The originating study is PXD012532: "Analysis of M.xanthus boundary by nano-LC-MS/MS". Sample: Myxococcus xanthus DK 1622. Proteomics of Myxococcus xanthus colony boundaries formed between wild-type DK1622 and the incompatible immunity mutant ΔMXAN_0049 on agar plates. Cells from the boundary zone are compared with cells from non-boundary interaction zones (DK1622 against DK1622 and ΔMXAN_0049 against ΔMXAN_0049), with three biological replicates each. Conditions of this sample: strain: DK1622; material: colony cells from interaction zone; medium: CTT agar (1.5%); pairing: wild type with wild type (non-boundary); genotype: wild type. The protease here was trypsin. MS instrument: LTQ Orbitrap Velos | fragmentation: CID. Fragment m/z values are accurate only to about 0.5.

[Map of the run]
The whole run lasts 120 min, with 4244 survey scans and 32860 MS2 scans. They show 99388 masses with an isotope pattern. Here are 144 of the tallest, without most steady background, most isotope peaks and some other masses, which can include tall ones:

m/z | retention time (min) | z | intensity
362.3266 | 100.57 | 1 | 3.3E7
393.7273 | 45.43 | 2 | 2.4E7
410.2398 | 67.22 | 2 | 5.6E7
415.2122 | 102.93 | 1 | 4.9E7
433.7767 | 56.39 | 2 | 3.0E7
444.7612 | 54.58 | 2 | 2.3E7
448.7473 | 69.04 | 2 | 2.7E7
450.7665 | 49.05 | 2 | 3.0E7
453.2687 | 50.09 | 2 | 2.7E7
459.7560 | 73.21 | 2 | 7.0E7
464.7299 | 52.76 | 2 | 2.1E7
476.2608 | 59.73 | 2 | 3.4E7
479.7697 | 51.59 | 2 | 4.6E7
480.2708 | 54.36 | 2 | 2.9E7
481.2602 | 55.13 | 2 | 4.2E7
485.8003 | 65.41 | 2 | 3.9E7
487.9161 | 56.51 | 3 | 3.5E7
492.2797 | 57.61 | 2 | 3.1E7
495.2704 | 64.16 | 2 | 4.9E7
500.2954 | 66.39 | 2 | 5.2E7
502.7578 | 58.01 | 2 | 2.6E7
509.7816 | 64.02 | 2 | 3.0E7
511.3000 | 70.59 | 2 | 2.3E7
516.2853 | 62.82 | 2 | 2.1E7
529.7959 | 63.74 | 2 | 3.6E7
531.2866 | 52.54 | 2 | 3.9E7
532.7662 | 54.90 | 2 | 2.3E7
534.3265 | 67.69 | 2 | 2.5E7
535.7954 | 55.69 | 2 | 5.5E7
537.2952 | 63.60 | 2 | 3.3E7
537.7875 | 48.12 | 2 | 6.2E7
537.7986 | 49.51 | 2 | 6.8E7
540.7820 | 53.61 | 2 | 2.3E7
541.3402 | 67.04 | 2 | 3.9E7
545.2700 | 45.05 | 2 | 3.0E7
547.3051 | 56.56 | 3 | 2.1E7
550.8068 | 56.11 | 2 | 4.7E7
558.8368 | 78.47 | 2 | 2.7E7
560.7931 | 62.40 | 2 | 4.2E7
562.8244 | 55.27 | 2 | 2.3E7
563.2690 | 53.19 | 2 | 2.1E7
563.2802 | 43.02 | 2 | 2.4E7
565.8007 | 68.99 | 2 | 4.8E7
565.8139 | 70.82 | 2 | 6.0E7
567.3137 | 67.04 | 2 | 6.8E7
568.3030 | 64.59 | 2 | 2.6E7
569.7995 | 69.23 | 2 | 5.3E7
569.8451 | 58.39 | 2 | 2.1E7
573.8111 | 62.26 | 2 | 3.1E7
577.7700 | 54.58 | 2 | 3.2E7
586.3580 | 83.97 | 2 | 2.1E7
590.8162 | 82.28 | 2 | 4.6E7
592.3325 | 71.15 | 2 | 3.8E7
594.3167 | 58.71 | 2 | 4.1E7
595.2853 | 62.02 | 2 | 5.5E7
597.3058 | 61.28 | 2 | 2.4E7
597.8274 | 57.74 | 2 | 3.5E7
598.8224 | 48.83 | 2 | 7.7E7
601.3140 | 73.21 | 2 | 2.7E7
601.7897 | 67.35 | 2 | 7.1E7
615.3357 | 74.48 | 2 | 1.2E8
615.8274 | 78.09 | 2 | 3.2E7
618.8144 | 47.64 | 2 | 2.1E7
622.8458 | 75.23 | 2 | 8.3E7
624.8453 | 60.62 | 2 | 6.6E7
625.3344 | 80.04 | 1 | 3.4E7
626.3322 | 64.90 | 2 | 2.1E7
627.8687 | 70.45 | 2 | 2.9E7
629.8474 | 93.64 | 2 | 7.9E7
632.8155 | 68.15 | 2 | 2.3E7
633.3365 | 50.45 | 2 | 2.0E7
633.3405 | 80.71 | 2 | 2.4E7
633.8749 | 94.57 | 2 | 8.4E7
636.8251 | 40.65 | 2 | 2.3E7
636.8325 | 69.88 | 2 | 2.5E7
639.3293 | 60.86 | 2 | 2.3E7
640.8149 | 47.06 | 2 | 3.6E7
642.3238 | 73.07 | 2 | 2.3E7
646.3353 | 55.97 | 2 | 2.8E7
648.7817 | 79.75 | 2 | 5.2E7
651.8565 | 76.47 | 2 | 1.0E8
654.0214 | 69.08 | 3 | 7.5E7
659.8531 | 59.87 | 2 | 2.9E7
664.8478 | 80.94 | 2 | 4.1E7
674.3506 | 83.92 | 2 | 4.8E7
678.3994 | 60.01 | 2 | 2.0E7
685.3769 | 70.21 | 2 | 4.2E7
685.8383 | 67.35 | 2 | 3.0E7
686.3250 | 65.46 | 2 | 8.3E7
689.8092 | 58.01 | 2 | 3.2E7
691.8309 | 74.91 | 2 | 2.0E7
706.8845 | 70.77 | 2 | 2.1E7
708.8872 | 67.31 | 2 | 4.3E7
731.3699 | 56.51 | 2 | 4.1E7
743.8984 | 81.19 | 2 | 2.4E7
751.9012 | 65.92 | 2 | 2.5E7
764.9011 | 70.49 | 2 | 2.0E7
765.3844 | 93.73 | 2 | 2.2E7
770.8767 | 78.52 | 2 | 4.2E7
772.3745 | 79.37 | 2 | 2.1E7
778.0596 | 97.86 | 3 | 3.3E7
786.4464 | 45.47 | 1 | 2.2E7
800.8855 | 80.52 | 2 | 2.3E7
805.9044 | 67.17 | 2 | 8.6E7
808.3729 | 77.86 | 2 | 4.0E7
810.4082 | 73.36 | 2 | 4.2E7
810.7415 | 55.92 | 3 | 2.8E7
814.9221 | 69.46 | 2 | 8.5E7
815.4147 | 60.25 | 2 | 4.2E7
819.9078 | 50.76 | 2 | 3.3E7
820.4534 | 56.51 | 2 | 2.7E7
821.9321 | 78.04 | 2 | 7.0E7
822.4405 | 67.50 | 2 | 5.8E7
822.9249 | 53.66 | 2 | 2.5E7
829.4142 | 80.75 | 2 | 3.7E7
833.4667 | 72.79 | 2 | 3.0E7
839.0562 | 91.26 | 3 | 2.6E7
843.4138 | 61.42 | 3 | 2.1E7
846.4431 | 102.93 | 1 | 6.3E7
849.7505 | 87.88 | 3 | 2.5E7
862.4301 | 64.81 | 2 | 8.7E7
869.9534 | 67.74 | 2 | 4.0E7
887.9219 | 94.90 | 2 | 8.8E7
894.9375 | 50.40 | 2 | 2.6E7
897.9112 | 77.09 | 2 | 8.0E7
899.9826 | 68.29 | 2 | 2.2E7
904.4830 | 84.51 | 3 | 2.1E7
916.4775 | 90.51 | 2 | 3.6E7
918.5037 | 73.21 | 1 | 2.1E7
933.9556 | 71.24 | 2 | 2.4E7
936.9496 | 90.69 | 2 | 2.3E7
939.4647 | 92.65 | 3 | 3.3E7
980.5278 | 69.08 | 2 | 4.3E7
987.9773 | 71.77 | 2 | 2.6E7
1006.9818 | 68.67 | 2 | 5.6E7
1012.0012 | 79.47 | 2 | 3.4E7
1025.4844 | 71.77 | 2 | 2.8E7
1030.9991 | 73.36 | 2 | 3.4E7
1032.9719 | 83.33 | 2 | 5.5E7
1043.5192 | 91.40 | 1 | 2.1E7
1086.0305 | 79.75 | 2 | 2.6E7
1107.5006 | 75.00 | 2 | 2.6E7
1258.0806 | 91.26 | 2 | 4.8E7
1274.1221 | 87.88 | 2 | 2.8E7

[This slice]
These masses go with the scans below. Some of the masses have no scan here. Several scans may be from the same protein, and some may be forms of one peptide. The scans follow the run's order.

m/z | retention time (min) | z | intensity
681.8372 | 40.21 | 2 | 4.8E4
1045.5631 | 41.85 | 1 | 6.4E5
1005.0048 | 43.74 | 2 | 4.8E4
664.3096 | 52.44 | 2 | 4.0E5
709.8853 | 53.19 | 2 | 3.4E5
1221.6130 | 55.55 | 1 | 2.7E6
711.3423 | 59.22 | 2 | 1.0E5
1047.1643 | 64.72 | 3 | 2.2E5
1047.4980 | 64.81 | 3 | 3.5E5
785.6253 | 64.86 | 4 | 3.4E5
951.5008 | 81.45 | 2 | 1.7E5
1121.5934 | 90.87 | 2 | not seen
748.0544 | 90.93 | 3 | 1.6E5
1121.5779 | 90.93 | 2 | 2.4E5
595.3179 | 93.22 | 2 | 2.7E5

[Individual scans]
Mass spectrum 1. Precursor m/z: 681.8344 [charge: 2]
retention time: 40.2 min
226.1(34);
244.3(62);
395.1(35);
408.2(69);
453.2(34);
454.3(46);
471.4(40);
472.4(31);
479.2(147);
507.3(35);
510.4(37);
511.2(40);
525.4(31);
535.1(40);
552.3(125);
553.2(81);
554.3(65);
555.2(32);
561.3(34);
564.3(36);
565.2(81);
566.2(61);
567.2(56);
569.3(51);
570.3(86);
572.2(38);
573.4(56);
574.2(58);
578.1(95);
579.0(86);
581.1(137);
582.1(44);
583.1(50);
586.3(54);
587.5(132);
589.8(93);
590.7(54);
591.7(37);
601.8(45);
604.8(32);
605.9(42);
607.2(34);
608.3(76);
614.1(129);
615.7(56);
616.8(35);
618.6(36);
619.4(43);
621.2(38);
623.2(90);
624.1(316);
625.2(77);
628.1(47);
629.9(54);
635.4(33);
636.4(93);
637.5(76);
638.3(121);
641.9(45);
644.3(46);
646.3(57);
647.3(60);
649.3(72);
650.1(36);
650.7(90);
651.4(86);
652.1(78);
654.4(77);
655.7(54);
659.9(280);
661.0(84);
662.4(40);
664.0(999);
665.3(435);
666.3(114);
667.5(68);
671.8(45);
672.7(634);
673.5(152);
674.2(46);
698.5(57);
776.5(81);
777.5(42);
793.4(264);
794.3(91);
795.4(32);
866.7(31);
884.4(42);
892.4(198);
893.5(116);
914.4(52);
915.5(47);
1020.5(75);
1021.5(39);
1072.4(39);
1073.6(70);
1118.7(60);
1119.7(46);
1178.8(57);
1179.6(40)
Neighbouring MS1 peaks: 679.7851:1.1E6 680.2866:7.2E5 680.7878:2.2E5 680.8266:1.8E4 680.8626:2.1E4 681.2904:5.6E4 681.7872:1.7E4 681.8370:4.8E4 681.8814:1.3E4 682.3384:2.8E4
What each peak is: 408.2 -> y_3, 453.2 -> b_5-H2O, 454.3 -> b_5-NH3, 471.4 -> b_5, 479.2 -> y_4, 552.3 -> b_6-H2O, 570.3 -> b_6, 589.8 -> y_11++, 608.3 -> y_5, 647.3 -> y_6-H2O, 665.3 -> y_6, 666.3 -> y_6 M+1, 672.7 -> precursor-H2O++, 698.5 -> b_7, 793.4 -> y_7, 794.3 -> y_7 M+1, 884.4 -> b_9, 892.4 -> y_8, 893.5 -> y_8 M+1, 1020.5 -> y_9, 1021.5 -> y_9 M+1
Peptide call: ALGTQVQGEAC(cam)TK
Estimated probability: 0.99

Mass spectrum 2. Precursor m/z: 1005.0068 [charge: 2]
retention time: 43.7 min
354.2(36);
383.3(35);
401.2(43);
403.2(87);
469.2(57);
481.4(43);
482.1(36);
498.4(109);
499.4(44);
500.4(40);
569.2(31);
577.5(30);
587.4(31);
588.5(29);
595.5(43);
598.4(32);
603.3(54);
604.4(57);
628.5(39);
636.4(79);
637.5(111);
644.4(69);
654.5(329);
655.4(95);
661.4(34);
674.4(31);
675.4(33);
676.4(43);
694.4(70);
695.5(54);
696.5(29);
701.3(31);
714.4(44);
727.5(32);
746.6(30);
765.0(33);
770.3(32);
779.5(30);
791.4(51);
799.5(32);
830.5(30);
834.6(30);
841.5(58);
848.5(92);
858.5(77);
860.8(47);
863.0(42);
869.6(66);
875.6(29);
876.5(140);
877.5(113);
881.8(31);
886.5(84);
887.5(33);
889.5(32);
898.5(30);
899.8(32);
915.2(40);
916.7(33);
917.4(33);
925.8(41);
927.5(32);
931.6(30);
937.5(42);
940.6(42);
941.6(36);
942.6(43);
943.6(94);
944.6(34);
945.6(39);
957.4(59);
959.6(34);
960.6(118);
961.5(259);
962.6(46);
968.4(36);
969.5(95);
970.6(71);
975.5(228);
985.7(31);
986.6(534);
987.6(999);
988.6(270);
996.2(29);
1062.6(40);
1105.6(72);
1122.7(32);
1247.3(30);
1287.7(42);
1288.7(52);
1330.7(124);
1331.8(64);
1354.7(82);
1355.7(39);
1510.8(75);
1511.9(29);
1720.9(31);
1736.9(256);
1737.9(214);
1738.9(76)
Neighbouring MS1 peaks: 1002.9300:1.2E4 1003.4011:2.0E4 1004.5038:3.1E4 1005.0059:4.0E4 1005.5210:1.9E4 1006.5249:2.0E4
What each peak is: nothing assigned
Peptide call: unknown

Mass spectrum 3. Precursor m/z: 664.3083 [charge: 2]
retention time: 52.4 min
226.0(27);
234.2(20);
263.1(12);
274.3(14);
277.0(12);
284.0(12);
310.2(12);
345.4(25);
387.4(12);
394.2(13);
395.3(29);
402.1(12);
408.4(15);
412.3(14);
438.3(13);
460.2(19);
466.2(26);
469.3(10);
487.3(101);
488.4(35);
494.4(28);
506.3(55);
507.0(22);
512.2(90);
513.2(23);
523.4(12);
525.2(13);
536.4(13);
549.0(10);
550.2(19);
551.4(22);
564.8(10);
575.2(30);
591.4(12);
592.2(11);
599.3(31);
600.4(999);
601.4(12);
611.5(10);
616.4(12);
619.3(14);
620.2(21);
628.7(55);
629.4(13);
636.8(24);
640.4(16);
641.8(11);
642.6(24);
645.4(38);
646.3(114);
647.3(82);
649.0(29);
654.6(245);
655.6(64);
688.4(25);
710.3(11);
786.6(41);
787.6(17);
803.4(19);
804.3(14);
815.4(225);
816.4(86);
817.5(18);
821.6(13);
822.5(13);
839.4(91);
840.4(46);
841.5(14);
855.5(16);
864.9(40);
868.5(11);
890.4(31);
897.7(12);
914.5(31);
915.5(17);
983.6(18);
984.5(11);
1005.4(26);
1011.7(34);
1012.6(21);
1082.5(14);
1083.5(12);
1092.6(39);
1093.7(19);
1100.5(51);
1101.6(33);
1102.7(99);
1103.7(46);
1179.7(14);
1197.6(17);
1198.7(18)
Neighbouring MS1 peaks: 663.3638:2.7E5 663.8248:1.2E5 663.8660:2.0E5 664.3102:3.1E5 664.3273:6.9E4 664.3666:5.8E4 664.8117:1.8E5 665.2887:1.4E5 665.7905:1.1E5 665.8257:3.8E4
What each peak is: 226.0 -> b_3, 575.2 -> y_5, 600.4 -> y_11++, 688.4 -> y_6, 890.4 -> y_8, 1005.4 -> y_9, 1102.7 -> y_10, 1103.7 -> y_10 M+1
Peptide call: AGPPDSDLDDVAR
Estimated probability: 0.99

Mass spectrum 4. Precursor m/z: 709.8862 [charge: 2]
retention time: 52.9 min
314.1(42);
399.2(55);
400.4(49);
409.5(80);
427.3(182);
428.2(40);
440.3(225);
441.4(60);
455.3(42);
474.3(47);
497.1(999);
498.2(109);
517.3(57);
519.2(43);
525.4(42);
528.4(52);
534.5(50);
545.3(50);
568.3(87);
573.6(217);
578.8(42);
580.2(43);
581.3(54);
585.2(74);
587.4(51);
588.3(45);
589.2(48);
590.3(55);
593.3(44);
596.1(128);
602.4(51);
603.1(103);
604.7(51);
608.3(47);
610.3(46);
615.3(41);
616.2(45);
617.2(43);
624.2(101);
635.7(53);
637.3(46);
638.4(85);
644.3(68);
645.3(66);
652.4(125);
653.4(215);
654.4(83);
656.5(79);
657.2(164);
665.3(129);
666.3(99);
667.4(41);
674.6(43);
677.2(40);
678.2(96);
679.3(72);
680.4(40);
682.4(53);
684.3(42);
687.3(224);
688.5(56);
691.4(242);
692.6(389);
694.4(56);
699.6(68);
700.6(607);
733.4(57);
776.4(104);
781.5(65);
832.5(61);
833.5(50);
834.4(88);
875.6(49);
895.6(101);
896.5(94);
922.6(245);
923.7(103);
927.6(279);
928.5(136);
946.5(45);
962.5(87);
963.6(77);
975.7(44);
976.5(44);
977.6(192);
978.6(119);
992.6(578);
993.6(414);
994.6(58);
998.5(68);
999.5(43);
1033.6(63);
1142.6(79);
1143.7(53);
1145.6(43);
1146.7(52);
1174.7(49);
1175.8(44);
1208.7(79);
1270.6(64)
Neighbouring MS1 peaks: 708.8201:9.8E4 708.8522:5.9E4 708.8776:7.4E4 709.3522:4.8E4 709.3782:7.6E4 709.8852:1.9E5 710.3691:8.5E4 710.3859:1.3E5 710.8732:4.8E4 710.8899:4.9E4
What each peak is: 399.2 -> a_4, 427.3 -> b_4, 428.2 -> b_4 M+1, 497.1 -> y_9++ or y_4, 596.1 -> y_11-H2O++, 610.3 -> y_5, 653.4 -> y_12++, 700.6 -> precursor-H2O++, 895.6 -> y_8, 922.6 -> b_9, 923.7 -> b_9 M+1, 992.6 -> y_9, 993.6 -> y_9 M+1, 1208.7 -> y_11
Peptide call: LPSEPPTSLPPQR
Estimated probability: 0.99

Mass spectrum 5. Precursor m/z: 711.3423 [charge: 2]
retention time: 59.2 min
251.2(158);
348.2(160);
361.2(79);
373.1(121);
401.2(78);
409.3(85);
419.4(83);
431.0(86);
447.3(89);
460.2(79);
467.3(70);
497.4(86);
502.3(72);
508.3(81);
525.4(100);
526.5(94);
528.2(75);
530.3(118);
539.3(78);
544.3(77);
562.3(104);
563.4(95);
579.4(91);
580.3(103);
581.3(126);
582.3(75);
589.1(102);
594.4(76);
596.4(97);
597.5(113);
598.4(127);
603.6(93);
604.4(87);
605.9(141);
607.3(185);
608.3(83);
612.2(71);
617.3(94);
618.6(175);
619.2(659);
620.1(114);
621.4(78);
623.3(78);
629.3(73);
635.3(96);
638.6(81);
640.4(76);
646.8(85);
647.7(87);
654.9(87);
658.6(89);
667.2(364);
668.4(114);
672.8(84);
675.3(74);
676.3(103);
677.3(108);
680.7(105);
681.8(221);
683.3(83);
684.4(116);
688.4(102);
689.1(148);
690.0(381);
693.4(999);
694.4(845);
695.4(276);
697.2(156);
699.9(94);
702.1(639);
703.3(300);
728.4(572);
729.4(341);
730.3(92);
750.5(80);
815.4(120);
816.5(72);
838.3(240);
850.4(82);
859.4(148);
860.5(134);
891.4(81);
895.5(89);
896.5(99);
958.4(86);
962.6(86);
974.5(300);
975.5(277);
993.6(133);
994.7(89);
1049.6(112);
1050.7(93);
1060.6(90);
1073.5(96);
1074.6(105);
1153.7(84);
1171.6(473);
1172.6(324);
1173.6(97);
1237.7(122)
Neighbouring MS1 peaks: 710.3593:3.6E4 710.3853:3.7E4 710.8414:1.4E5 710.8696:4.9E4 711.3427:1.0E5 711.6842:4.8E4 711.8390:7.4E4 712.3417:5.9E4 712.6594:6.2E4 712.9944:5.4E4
What each peak is: 251.2 -> b_2, 373.1 -> y_3, 460.2 -> y_4, 544.3 -> a_5, 607.3 -> y_5, 608.3 -> y_5 M+1, 683.3 -> b_6-NH3, 702.1 -> precursor-H2O++, 815.4 -> b_7, 816.5 -> b_7 M+1, 850.4 -> y_7, 962.6 -> b_8, 1049.6 -> b_9, 1050.7 -> b_9 M+1, 1171.6 -> y_10, 1172.6 -> y_10 M+1
Peptide call: HLSSFQDFSPEK
Estimated probability: 0.90

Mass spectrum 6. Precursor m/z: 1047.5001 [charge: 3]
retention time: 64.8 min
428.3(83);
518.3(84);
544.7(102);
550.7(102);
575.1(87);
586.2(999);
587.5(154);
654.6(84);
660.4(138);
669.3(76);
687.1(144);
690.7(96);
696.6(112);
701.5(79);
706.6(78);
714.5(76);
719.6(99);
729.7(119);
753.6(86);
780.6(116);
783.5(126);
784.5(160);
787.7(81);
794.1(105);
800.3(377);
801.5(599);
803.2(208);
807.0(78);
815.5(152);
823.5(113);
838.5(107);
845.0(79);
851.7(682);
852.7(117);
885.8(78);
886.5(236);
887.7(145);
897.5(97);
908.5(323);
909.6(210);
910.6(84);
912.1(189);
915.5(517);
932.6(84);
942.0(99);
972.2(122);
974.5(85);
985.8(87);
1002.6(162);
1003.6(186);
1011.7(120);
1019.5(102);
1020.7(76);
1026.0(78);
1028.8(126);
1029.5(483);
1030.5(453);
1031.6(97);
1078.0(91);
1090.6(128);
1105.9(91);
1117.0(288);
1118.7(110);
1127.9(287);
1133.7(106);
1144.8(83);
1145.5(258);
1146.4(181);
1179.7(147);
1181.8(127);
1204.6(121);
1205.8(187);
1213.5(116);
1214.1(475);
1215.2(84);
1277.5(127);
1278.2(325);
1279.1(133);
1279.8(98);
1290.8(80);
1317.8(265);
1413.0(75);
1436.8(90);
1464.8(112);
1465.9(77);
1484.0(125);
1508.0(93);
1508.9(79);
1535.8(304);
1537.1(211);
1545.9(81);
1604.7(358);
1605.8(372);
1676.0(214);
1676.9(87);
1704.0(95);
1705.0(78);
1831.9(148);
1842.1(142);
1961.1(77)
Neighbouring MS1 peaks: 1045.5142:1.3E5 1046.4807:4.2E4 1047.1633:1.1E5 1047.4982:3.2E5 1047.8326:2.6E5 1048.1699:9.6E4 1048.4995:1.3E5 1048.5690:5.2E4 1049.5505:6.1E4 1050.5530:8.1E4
What each peak is: 586.2 -> y_6, 690.7 -> y_14++, 701.5 -> y_7, 706.6 -> y_23-H2O+++, 714.5 -> b_7, 803.2 -> y_17++, 815.5 -> y_8, 823.5 -> a_8, 838.5 -> y_18++, 851.7 -> b_8, 885.8 -> y_28+++, 886.5 -> y_9, 908.5 -> b_9, 909.6 -> b_9 M+1, 912.1 -> y_19++, 985.8 -> y_10, 1078.0 -> b_23++, 1117.0 -> y_24++, 1118.7 -> b_24-H2O++, 1127.9 -> b_24++, 1133.7 -> b_12, 1145.5 -> y_25++, 1179.7 -> y_12, 1204.6 -> b_13, 1317.8 -> b_14, 1436.8 -> y_15, 1464.8 -> b_15, 1465.9 -> b_15 M+1, 1535.8 -> b_16, 1604.7 -> y_17, 1605.8 -> y_17 M+1, 1704.0 -> b_18, 1705.0 -> b_18 M+1, 1831.9 -> b_20, 1961.1 -> b_21
Peptide call: VGAEEEVHGPGAAIFAPAGAEHGVANDGPDAAR picked at isotope +1
Estimated probability: 0.99

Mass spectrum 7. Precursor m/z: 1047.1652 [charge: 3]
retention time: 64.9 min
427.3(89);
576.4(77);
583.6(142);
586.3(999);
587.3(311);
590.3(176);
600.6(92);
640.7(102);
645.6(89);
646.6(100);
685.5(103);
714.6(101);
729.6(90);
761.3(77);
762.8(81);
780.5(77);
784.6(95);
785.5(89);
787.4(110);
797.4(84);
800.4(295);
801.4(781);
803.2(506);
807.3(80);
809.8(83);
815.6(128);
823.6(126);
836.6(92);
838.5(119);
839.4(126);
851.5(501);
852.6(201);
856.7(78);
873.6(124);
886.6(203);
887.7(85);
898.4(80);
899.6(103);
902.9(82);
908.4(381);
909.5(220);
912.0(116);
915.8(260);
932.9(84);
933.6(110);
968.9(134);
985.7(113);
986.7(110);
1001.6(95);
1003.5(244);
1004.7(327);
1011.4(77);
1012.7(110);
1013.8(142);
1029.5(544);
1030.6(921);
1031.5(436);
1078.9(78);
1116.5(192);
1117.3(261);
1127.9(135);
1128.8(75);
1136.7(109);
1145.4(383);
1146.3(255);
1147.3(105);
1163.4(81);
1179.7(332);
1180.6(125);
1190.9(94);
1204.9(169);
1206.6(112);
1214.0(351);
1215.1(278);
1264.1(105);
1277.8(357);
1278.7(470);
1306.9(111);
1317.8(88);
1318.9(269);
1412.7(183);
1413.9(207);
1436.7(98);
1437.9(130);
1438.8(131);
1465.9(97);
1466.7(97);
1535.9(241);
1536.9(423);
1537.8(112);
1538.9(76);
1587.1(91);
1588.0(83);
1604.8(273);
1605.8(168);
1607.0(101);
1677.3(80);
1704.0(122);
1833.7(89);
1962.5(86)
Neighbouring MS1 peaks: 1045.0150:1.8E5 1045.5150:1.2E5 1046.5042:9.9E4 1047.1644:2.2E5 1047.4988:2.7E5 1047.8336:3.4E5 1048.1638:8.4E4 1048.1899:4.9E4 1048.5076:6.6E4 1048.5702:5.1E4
What each peak is: 586.3 -> y_6, 587.3 -> y_6 M+1, 797.4 -> y_8-H2O, 803.2 -> y_17++, 815.6 -> y_8, 838.5 -> y_18++, 851.5 -> b_8, 886.6 -> y_9, 887.7 -> y_9 M+1, 908.4 -> b_9, 909.5 -> b_9 M+1, 912.0 -> y_19++, 968.9 -> y_20++, 985.7 -> y_10, 1030.6 -> y_22-H2O++, 1116.5 -> y_24++ or b_12-NH3, 1127.9 -> b_24++, 1145.4 -> y_25++, 1163.4 -> b_25++, 1179.7 -> y_12, 1180.6 -> y_12 M+1, 1214.0 -> y_26++, 1277.8 -> b_27++, 1317.8 -> b_14, 1436.7 -> y_15, 1438.8 -> b_31-H2O++, 1535.9 -> b_16, 1604.8 -> y_17, 1605.8 -> y_17 M+1, 1704.0 -> b_18
Peptide call: VGAEEEVHGPGAAIFAPAGAEHGVANDGPDAAR
Estimated probability: 0.90

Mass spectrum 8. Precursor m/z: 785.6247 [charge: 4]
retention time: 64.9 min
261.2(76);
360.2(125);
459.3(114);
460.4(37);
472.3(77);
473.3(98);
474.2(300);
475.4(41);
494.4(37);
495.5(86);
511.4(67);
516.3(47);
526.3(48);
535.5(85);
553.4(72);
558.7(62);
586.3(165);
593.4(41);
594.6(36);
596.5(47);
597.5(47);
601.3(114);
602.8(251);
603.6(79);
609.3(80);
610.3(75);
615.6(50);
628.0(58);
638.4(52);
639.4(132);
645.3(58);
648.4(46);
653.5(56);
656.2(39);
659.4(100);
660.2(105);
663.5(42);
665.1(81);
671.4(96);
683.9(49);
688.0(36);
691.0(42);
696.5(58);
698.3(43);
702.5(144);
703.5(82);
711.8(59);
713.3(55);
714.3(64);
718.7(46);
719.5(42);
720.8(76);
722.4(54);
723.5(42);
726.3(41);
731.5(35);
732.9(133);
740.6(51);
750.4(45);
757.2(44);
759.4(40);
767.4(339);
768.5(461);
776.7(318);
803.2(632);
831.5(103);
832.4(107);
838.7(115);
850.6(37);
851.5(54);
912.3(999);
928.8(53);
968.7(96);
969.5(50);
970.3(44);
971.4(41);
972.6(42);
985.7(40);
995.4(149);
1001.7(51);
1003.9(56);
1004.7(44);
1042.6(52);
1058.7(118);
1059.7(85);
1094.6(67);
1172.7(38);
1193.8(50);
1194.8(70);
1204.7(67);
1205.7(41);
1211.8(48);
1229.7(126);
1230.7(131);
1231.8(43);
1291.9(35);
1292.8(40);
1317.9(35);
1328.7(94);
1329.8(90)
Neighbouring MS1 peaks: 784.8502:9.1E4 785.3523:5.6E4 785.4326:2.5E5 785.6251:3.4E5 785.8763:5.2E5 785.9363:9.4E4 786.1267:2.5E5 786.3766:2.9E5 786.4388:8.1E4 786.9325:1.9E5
Same neutral mass as scan 7, in a different charge state and at about the same time. The peaks in common include that scan's y_6, y_17++, y_18++, y_19++ and y_20++.
What each peak is: 586.3 -> y_6, 602.8 -> b_13++, 659.4 -> b_14++, 714.3 -> b_7, 732.9 -> b_15++, 768.5 -> b_16++, 803.2 -> y_17++, 838.7 -> y_18++, 912.3 -> y_19++, 968.7 -> y_20++, 1042.6 -> y_11
Peptide call: VGAEEEVHGPGAAIFAPAGAEHGVANDGPDAAR
Estimated probability: 0.99

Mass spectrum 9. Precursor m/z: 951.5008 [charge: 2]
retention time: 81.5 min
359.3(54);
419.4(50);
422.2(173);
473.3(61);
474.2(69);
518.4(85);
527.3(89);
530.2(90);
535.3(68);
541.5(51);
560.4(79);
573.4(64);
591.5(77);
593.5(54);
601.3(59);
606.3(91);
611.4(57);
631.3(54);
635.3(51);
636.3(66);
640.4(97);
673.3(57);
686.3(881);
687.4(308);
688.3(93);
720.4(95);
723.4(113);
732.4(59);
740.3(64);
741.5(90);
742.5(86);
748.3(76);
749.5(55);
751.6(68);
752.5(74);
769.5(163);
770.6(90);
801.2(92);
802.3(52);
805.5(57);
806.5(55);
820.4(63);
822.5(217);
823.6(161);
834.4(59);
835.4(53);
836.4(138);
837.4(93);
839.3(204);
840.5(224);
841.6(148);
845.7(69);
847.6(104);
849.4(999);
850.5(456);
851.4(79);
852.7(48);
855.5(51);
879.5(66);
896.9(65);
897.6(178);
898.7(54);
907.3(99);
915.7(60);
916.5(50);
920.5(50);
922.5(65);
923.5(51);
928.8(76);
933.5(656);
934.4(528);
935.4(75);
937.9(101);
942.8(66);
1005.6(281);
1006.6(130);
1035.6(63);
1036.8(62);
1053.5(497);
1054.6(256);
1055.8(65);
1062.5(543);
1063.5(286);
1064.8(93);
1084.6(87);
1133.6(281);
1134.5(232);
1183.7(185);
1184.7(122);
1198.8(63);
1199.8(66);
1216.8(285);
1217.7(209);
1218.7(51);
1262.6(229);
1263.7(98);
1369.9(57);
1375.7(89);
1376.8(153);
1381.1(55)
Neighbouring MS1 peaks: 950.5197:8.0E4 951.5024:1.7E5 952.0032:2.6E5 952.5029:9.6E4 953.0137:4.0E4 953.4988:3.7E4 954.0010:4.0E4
What each peak is: 359.3 -> y_3, 474.2 -> y_4, 527.3 -> b_5, 640.4 -> b_6, 686.3 -> y_6, 687.4 -> y_6 M+1, 741.5 -> a_7, 751.6 -> b_7-H2O, 752.5 -> b_7-NH3, 769.5 -> b_7, 770.6 -> b_7 M+1, 822.5 -> b_8-H2O, 840.5 -> b_8, 841.6 -> b_8 M+1, 849.4 -> y_7, 850.5 -> y_7 M+1, 879.5 -> b_9-H2O, 897.6 -> b_9, 898.7 -> b_9 M+1, 1005.6 -> y_9, 1006.6 -> y_9 M+1, 1035.6 -> b_11-H2O, 1053.5 -> b_11, 1054.6 -> b_11 M+1, 1062.5 -> y_10, 1063.5 -> y_10 M+1, 1133.6 -> y_11, 1134.5 -> y_11 M+1, 1216.8 -> b_12, 1217.7 -> b_12 M+1, 1262.6 -> y_12, 1263.7 -> y_12 M+1, 1375.7 -> y_13
Peptide call: VLSQVLEAGGVYPDDALR
Estimated probability: 0.99

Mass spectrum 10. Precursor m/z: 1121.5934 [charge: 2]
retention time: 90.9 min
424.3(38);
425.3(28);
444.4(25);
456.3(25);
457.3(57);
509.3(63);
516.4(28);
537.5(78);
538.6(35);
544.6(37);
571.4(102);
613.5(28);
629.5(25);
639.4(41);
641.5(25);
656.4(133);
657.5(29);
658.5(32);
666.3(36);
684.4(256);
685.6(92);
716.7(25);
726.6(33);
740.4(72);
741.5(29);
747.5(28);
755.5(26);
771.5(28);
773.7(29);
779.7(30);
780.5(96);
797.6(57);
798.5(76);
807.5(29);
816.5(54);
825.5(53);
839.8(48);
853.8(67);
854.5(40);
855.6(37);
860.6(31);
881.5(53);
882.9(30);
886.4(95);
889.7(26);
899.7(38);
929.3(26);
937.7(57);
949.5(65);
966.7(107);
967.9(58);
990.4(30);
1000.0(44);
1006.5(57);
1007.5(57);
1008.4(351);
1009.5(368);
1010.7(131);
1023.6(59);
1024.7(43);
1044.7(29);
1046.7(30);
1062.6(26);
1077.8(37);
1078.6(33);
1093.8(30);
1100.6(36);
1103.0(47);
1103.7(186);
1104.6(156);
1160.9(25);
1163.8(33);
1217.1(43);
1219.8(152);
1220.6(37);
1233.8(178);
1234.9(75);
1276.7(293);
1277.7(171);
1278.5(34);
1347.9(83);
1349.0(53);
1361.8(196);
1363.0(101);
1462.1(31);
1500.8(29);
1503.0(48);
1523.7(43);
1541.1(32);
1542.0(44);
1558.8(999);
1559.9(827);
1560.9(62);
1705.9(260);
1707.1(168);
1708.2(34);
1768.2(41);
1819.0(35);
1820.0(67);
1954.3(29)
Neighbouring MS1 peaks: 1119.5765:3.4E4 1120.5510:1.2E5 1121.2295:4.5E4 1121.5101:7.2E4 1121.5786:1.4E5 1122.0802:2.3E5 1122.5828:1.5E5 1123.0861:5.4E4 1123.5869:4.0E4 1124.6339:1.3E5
What each peak is: 424.3 -> b_5, 537.5 -> b_6, 538.6 -> b_6 M+1, 639.4 -> y_5, 656.4 -> a_7, 684.4 -> b_7, 740.4 -> y_6, 741.5 -> y_6 M+1, 949.5 -> b_10-NH3, 966.7 -> b_10, 967.9 -> b_10 M+1, 1008.4 -> y_19++, 1009.5 -> y_9, 1010.7 -> y_9 M+1, 1023.6 -> b_11, 1024.7 -> b_11 M+1, 1103.7 -> b_12-NH3, 1104.6 -> b_12-NH3 M+1, 1219.8 -> y_11, 1220.6 -> y_11 M+1, 1233.8 -> b_13, 1234.9 -> b_13 M+1, 1276.7 -> y_12, 1277.7 -> y_12 M+1, 1347.9 -> y_13, 1349.0 -> y_13 M+1, 1503.0 -> b_16, 1558.8 -> y_15, 1559.9 -> y_15 M+1, 1705.9 -> y_16, 1819.0 -> y_17
Peptide call: GGIPVLFPNAGPLPGDTYSVDR
Estimated probability: 0.90

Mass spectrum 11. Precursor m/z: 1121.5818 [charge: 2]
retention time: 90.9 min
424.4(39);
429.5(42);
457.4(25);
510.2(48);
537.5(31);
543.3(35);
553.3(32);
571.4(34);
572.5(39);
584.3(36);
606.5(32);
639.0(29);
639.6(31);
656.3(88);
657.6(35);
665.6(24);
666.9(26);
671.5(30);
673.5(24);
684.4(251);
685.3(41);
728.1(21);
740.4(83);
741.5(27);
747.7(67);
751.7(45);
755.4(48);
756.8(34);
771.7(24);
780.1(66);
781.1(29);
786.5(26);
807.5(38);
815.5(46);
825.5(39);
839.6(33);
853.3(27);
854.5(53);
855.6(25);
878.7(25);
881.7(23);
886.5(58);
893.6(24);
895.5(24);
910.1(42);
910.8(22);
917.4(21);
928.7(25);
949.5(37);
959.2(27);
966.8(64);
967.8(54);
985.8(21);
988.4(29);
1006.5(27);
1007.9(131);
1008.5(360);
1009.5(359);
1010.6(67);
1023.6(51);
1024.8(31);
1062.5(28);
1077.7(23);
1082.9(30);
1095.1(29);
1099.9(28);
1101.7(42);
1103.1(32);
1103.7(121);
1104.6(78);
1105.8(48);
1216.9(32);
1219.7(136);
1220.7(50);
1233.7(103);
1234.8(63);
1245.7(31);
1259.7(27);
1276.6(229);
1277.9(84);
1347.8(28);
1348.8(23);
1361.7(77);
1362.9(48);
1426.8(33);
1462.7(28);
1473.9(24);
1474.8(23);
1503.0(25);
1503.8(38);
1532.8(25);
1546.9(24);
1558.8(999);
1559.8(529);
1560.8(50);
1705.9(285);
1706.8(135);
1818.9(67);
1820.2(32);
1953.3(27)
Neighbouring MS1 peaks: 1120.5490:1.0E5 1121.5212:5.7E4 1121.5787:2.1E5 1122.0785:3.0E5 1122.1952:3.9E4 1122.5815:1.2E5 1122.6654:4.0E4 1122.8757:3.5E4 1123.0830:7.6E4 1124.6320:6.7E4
The same precursor as scan 10 and at about the same time. Recurring here: that scan's y_6, y_11, y_12, y_13, y_15, y_16, y_17 and y_19++.
What each peak is: 424.4 -> b_5, 537.5 -> b_6, 656.3 -> a_7, 684.4 -> b_7, 685.3 -> b_7 M+1, 740.4 -> y_6, 741.5 -> y_6 M+1, 895.5 -> b_9, 1006.5 -> b_11-NH3, 1008.5 -> y_19++, 1023.6 -> b_11, 1103.7 -> b_12-NH3, 1219.7 -> y_11, 1220.7 -> y_11 M+1, 1233.7 -> b_13, 1234.8 -> b_13 M+1, 1259.7 -> y_12-NH3, 1276.6 -> y_12, 1347.8 -> y_13, 1348.8 -> y_13 M+1, 1558.8 -> y_15, 1559.8 -> y_15 M+1, 1705.9 -> y_16, 1706.8 -> y_16 M+1, 1818.9 -> y_17
Peptide call: GGIPVLFPNAGPLPGDTYSVDR
Estimated probability: 0.99

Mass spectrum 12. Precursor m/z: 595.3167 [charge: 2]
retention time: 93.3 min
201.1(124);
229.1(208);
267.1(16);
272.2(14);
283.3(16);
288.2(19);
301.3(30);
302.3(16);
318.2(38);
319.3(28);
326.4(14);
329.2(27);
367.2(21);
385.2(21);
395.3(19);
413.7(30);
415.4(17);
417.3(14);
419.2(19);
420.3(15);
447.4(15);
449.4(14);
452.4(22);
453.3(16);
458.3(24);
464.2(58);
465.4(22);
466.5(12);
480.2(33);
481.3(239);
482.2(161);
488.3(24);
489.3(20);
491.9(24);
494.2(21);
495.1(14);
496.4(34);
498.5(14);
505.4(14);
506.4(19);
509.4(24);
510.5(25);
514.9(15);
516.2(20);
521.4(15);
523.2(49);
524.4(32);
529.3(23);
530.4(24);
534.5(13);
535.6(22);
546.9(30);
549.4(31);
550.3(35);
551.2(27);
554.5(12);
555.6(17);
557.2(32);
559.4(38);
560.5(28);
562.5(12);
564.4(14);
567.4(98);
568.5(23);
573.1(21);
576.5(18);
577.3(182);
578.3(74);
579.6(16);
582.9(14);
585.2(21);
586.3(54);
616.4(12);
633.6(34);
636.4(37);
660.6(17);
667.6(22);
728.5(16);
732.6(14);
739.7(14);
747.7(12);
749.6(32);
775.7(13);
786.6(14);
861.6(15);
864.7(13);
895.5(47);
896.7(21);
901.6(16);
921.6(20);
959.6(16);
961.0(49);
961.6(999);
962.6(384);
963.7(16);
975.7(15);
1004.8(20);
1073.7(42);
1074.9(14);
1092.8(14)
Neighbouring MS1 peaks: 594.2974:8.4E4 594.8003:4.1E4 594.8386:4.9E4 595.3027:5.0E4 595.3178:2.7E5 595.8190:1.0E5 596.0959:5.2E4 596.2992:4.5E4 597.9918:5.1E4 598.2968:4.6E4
What each peak is: 201.1 -> a_2, 229.1 -> b_2, 452.4 -> y_4, 481.3 -> y_9++, 523.2 -> y_5, 636.4 -> y_6, 667.6 -> b_6, 749.6 -> y_7, 961.6 -> y_9, 962.6 -> y_9 M+1
Peptide call: PMPDILAAFSK
Estimated probability: 0.98

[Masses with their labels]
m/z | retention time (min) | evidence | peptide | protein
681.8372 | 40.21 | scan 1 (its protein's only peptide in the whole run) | ALGTQVQGEAC(cam)TK | Lipoprotein (Q1D180) (rests on one peptide)
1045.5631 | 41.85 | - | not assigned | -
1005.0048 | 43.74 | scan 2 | not assigned | -
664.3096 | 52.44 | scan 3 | AGPPDSDLDDVAR | encB
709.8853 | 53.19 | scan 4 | LPSEPPTSLPPQR | encB
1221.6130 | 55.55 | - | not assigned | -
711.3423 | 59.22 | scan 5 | HLSSFQDFSPEK | Cupin domain protein (Q1CYQ8)
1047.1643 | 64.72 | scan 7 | VGAEEEVHGPGAAIFAPAGAEHGVANDGPDAAR | Cupin domain protein (Q1CYQ8)
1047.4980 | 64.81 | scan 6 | VGAEEEVHGPGAAIFAPAGAEHGVANDGPDAAR picked at isotope +1 | Cupin domain protein (Q1CYQ8)
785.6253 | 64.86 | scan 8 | VGAEEEVHGPGAAIFAPAGAEHGVANDGPDAAR | Cupin domain protein (Q1CYQ8)
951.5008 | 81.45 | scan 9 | VLSQVLEAGGVYPDDALR | Phosphatidate phosphatase APP1 catalytic domain-containing protein (Q1D9B0)
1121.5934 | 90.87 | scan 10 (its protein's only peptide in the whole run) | GGIPVLFPNAGPLPGDTYSVDR | Aldose 1-epimerase family protein (Q1CZZ4) (rests on one peptide)
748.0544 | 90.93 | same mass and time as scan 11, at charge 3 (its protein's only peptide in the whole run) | GGIPVLFPNAGPLPGDTYSVDR | Aldose 1-epimerase family protein (Q1CZZ4) (rests on one peptide)
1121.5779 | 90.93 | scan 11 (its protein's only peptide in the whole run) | GGIPVLFPNAGPLPGDTYSVDR | Aldose 1-epimerase family protein (Q1CZZ4) (rests on one peptide)
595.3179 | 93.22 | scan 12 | PMPDILAAFSK | Phosphatidate phosphatase APP1 catalytic domain-containing protein (Q1D9B0)

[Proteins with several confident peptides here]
- Scans 3 and 4: 2 peptides of Encapsulin nanocompartment cargo protein EncB (encB, Q1D6H3). These scans cover residues 2-14 and 113-125 of its 158 residues.
- Scans 5, 6, 7 and 8: 2 peptides of Cupin domain protein (MXAN_6340, Q1CYQ8). These scans cover residues 5-16 and 64-96 of its 108 residues.
- Scans 9 and 12: 2 peptides of Phosphatidate phosphatase APP1 catalytic domain-containing protein (MXAN_2544, Q1D9B0). These scans cover residues 165-182 and 298-308 of its 346 residues.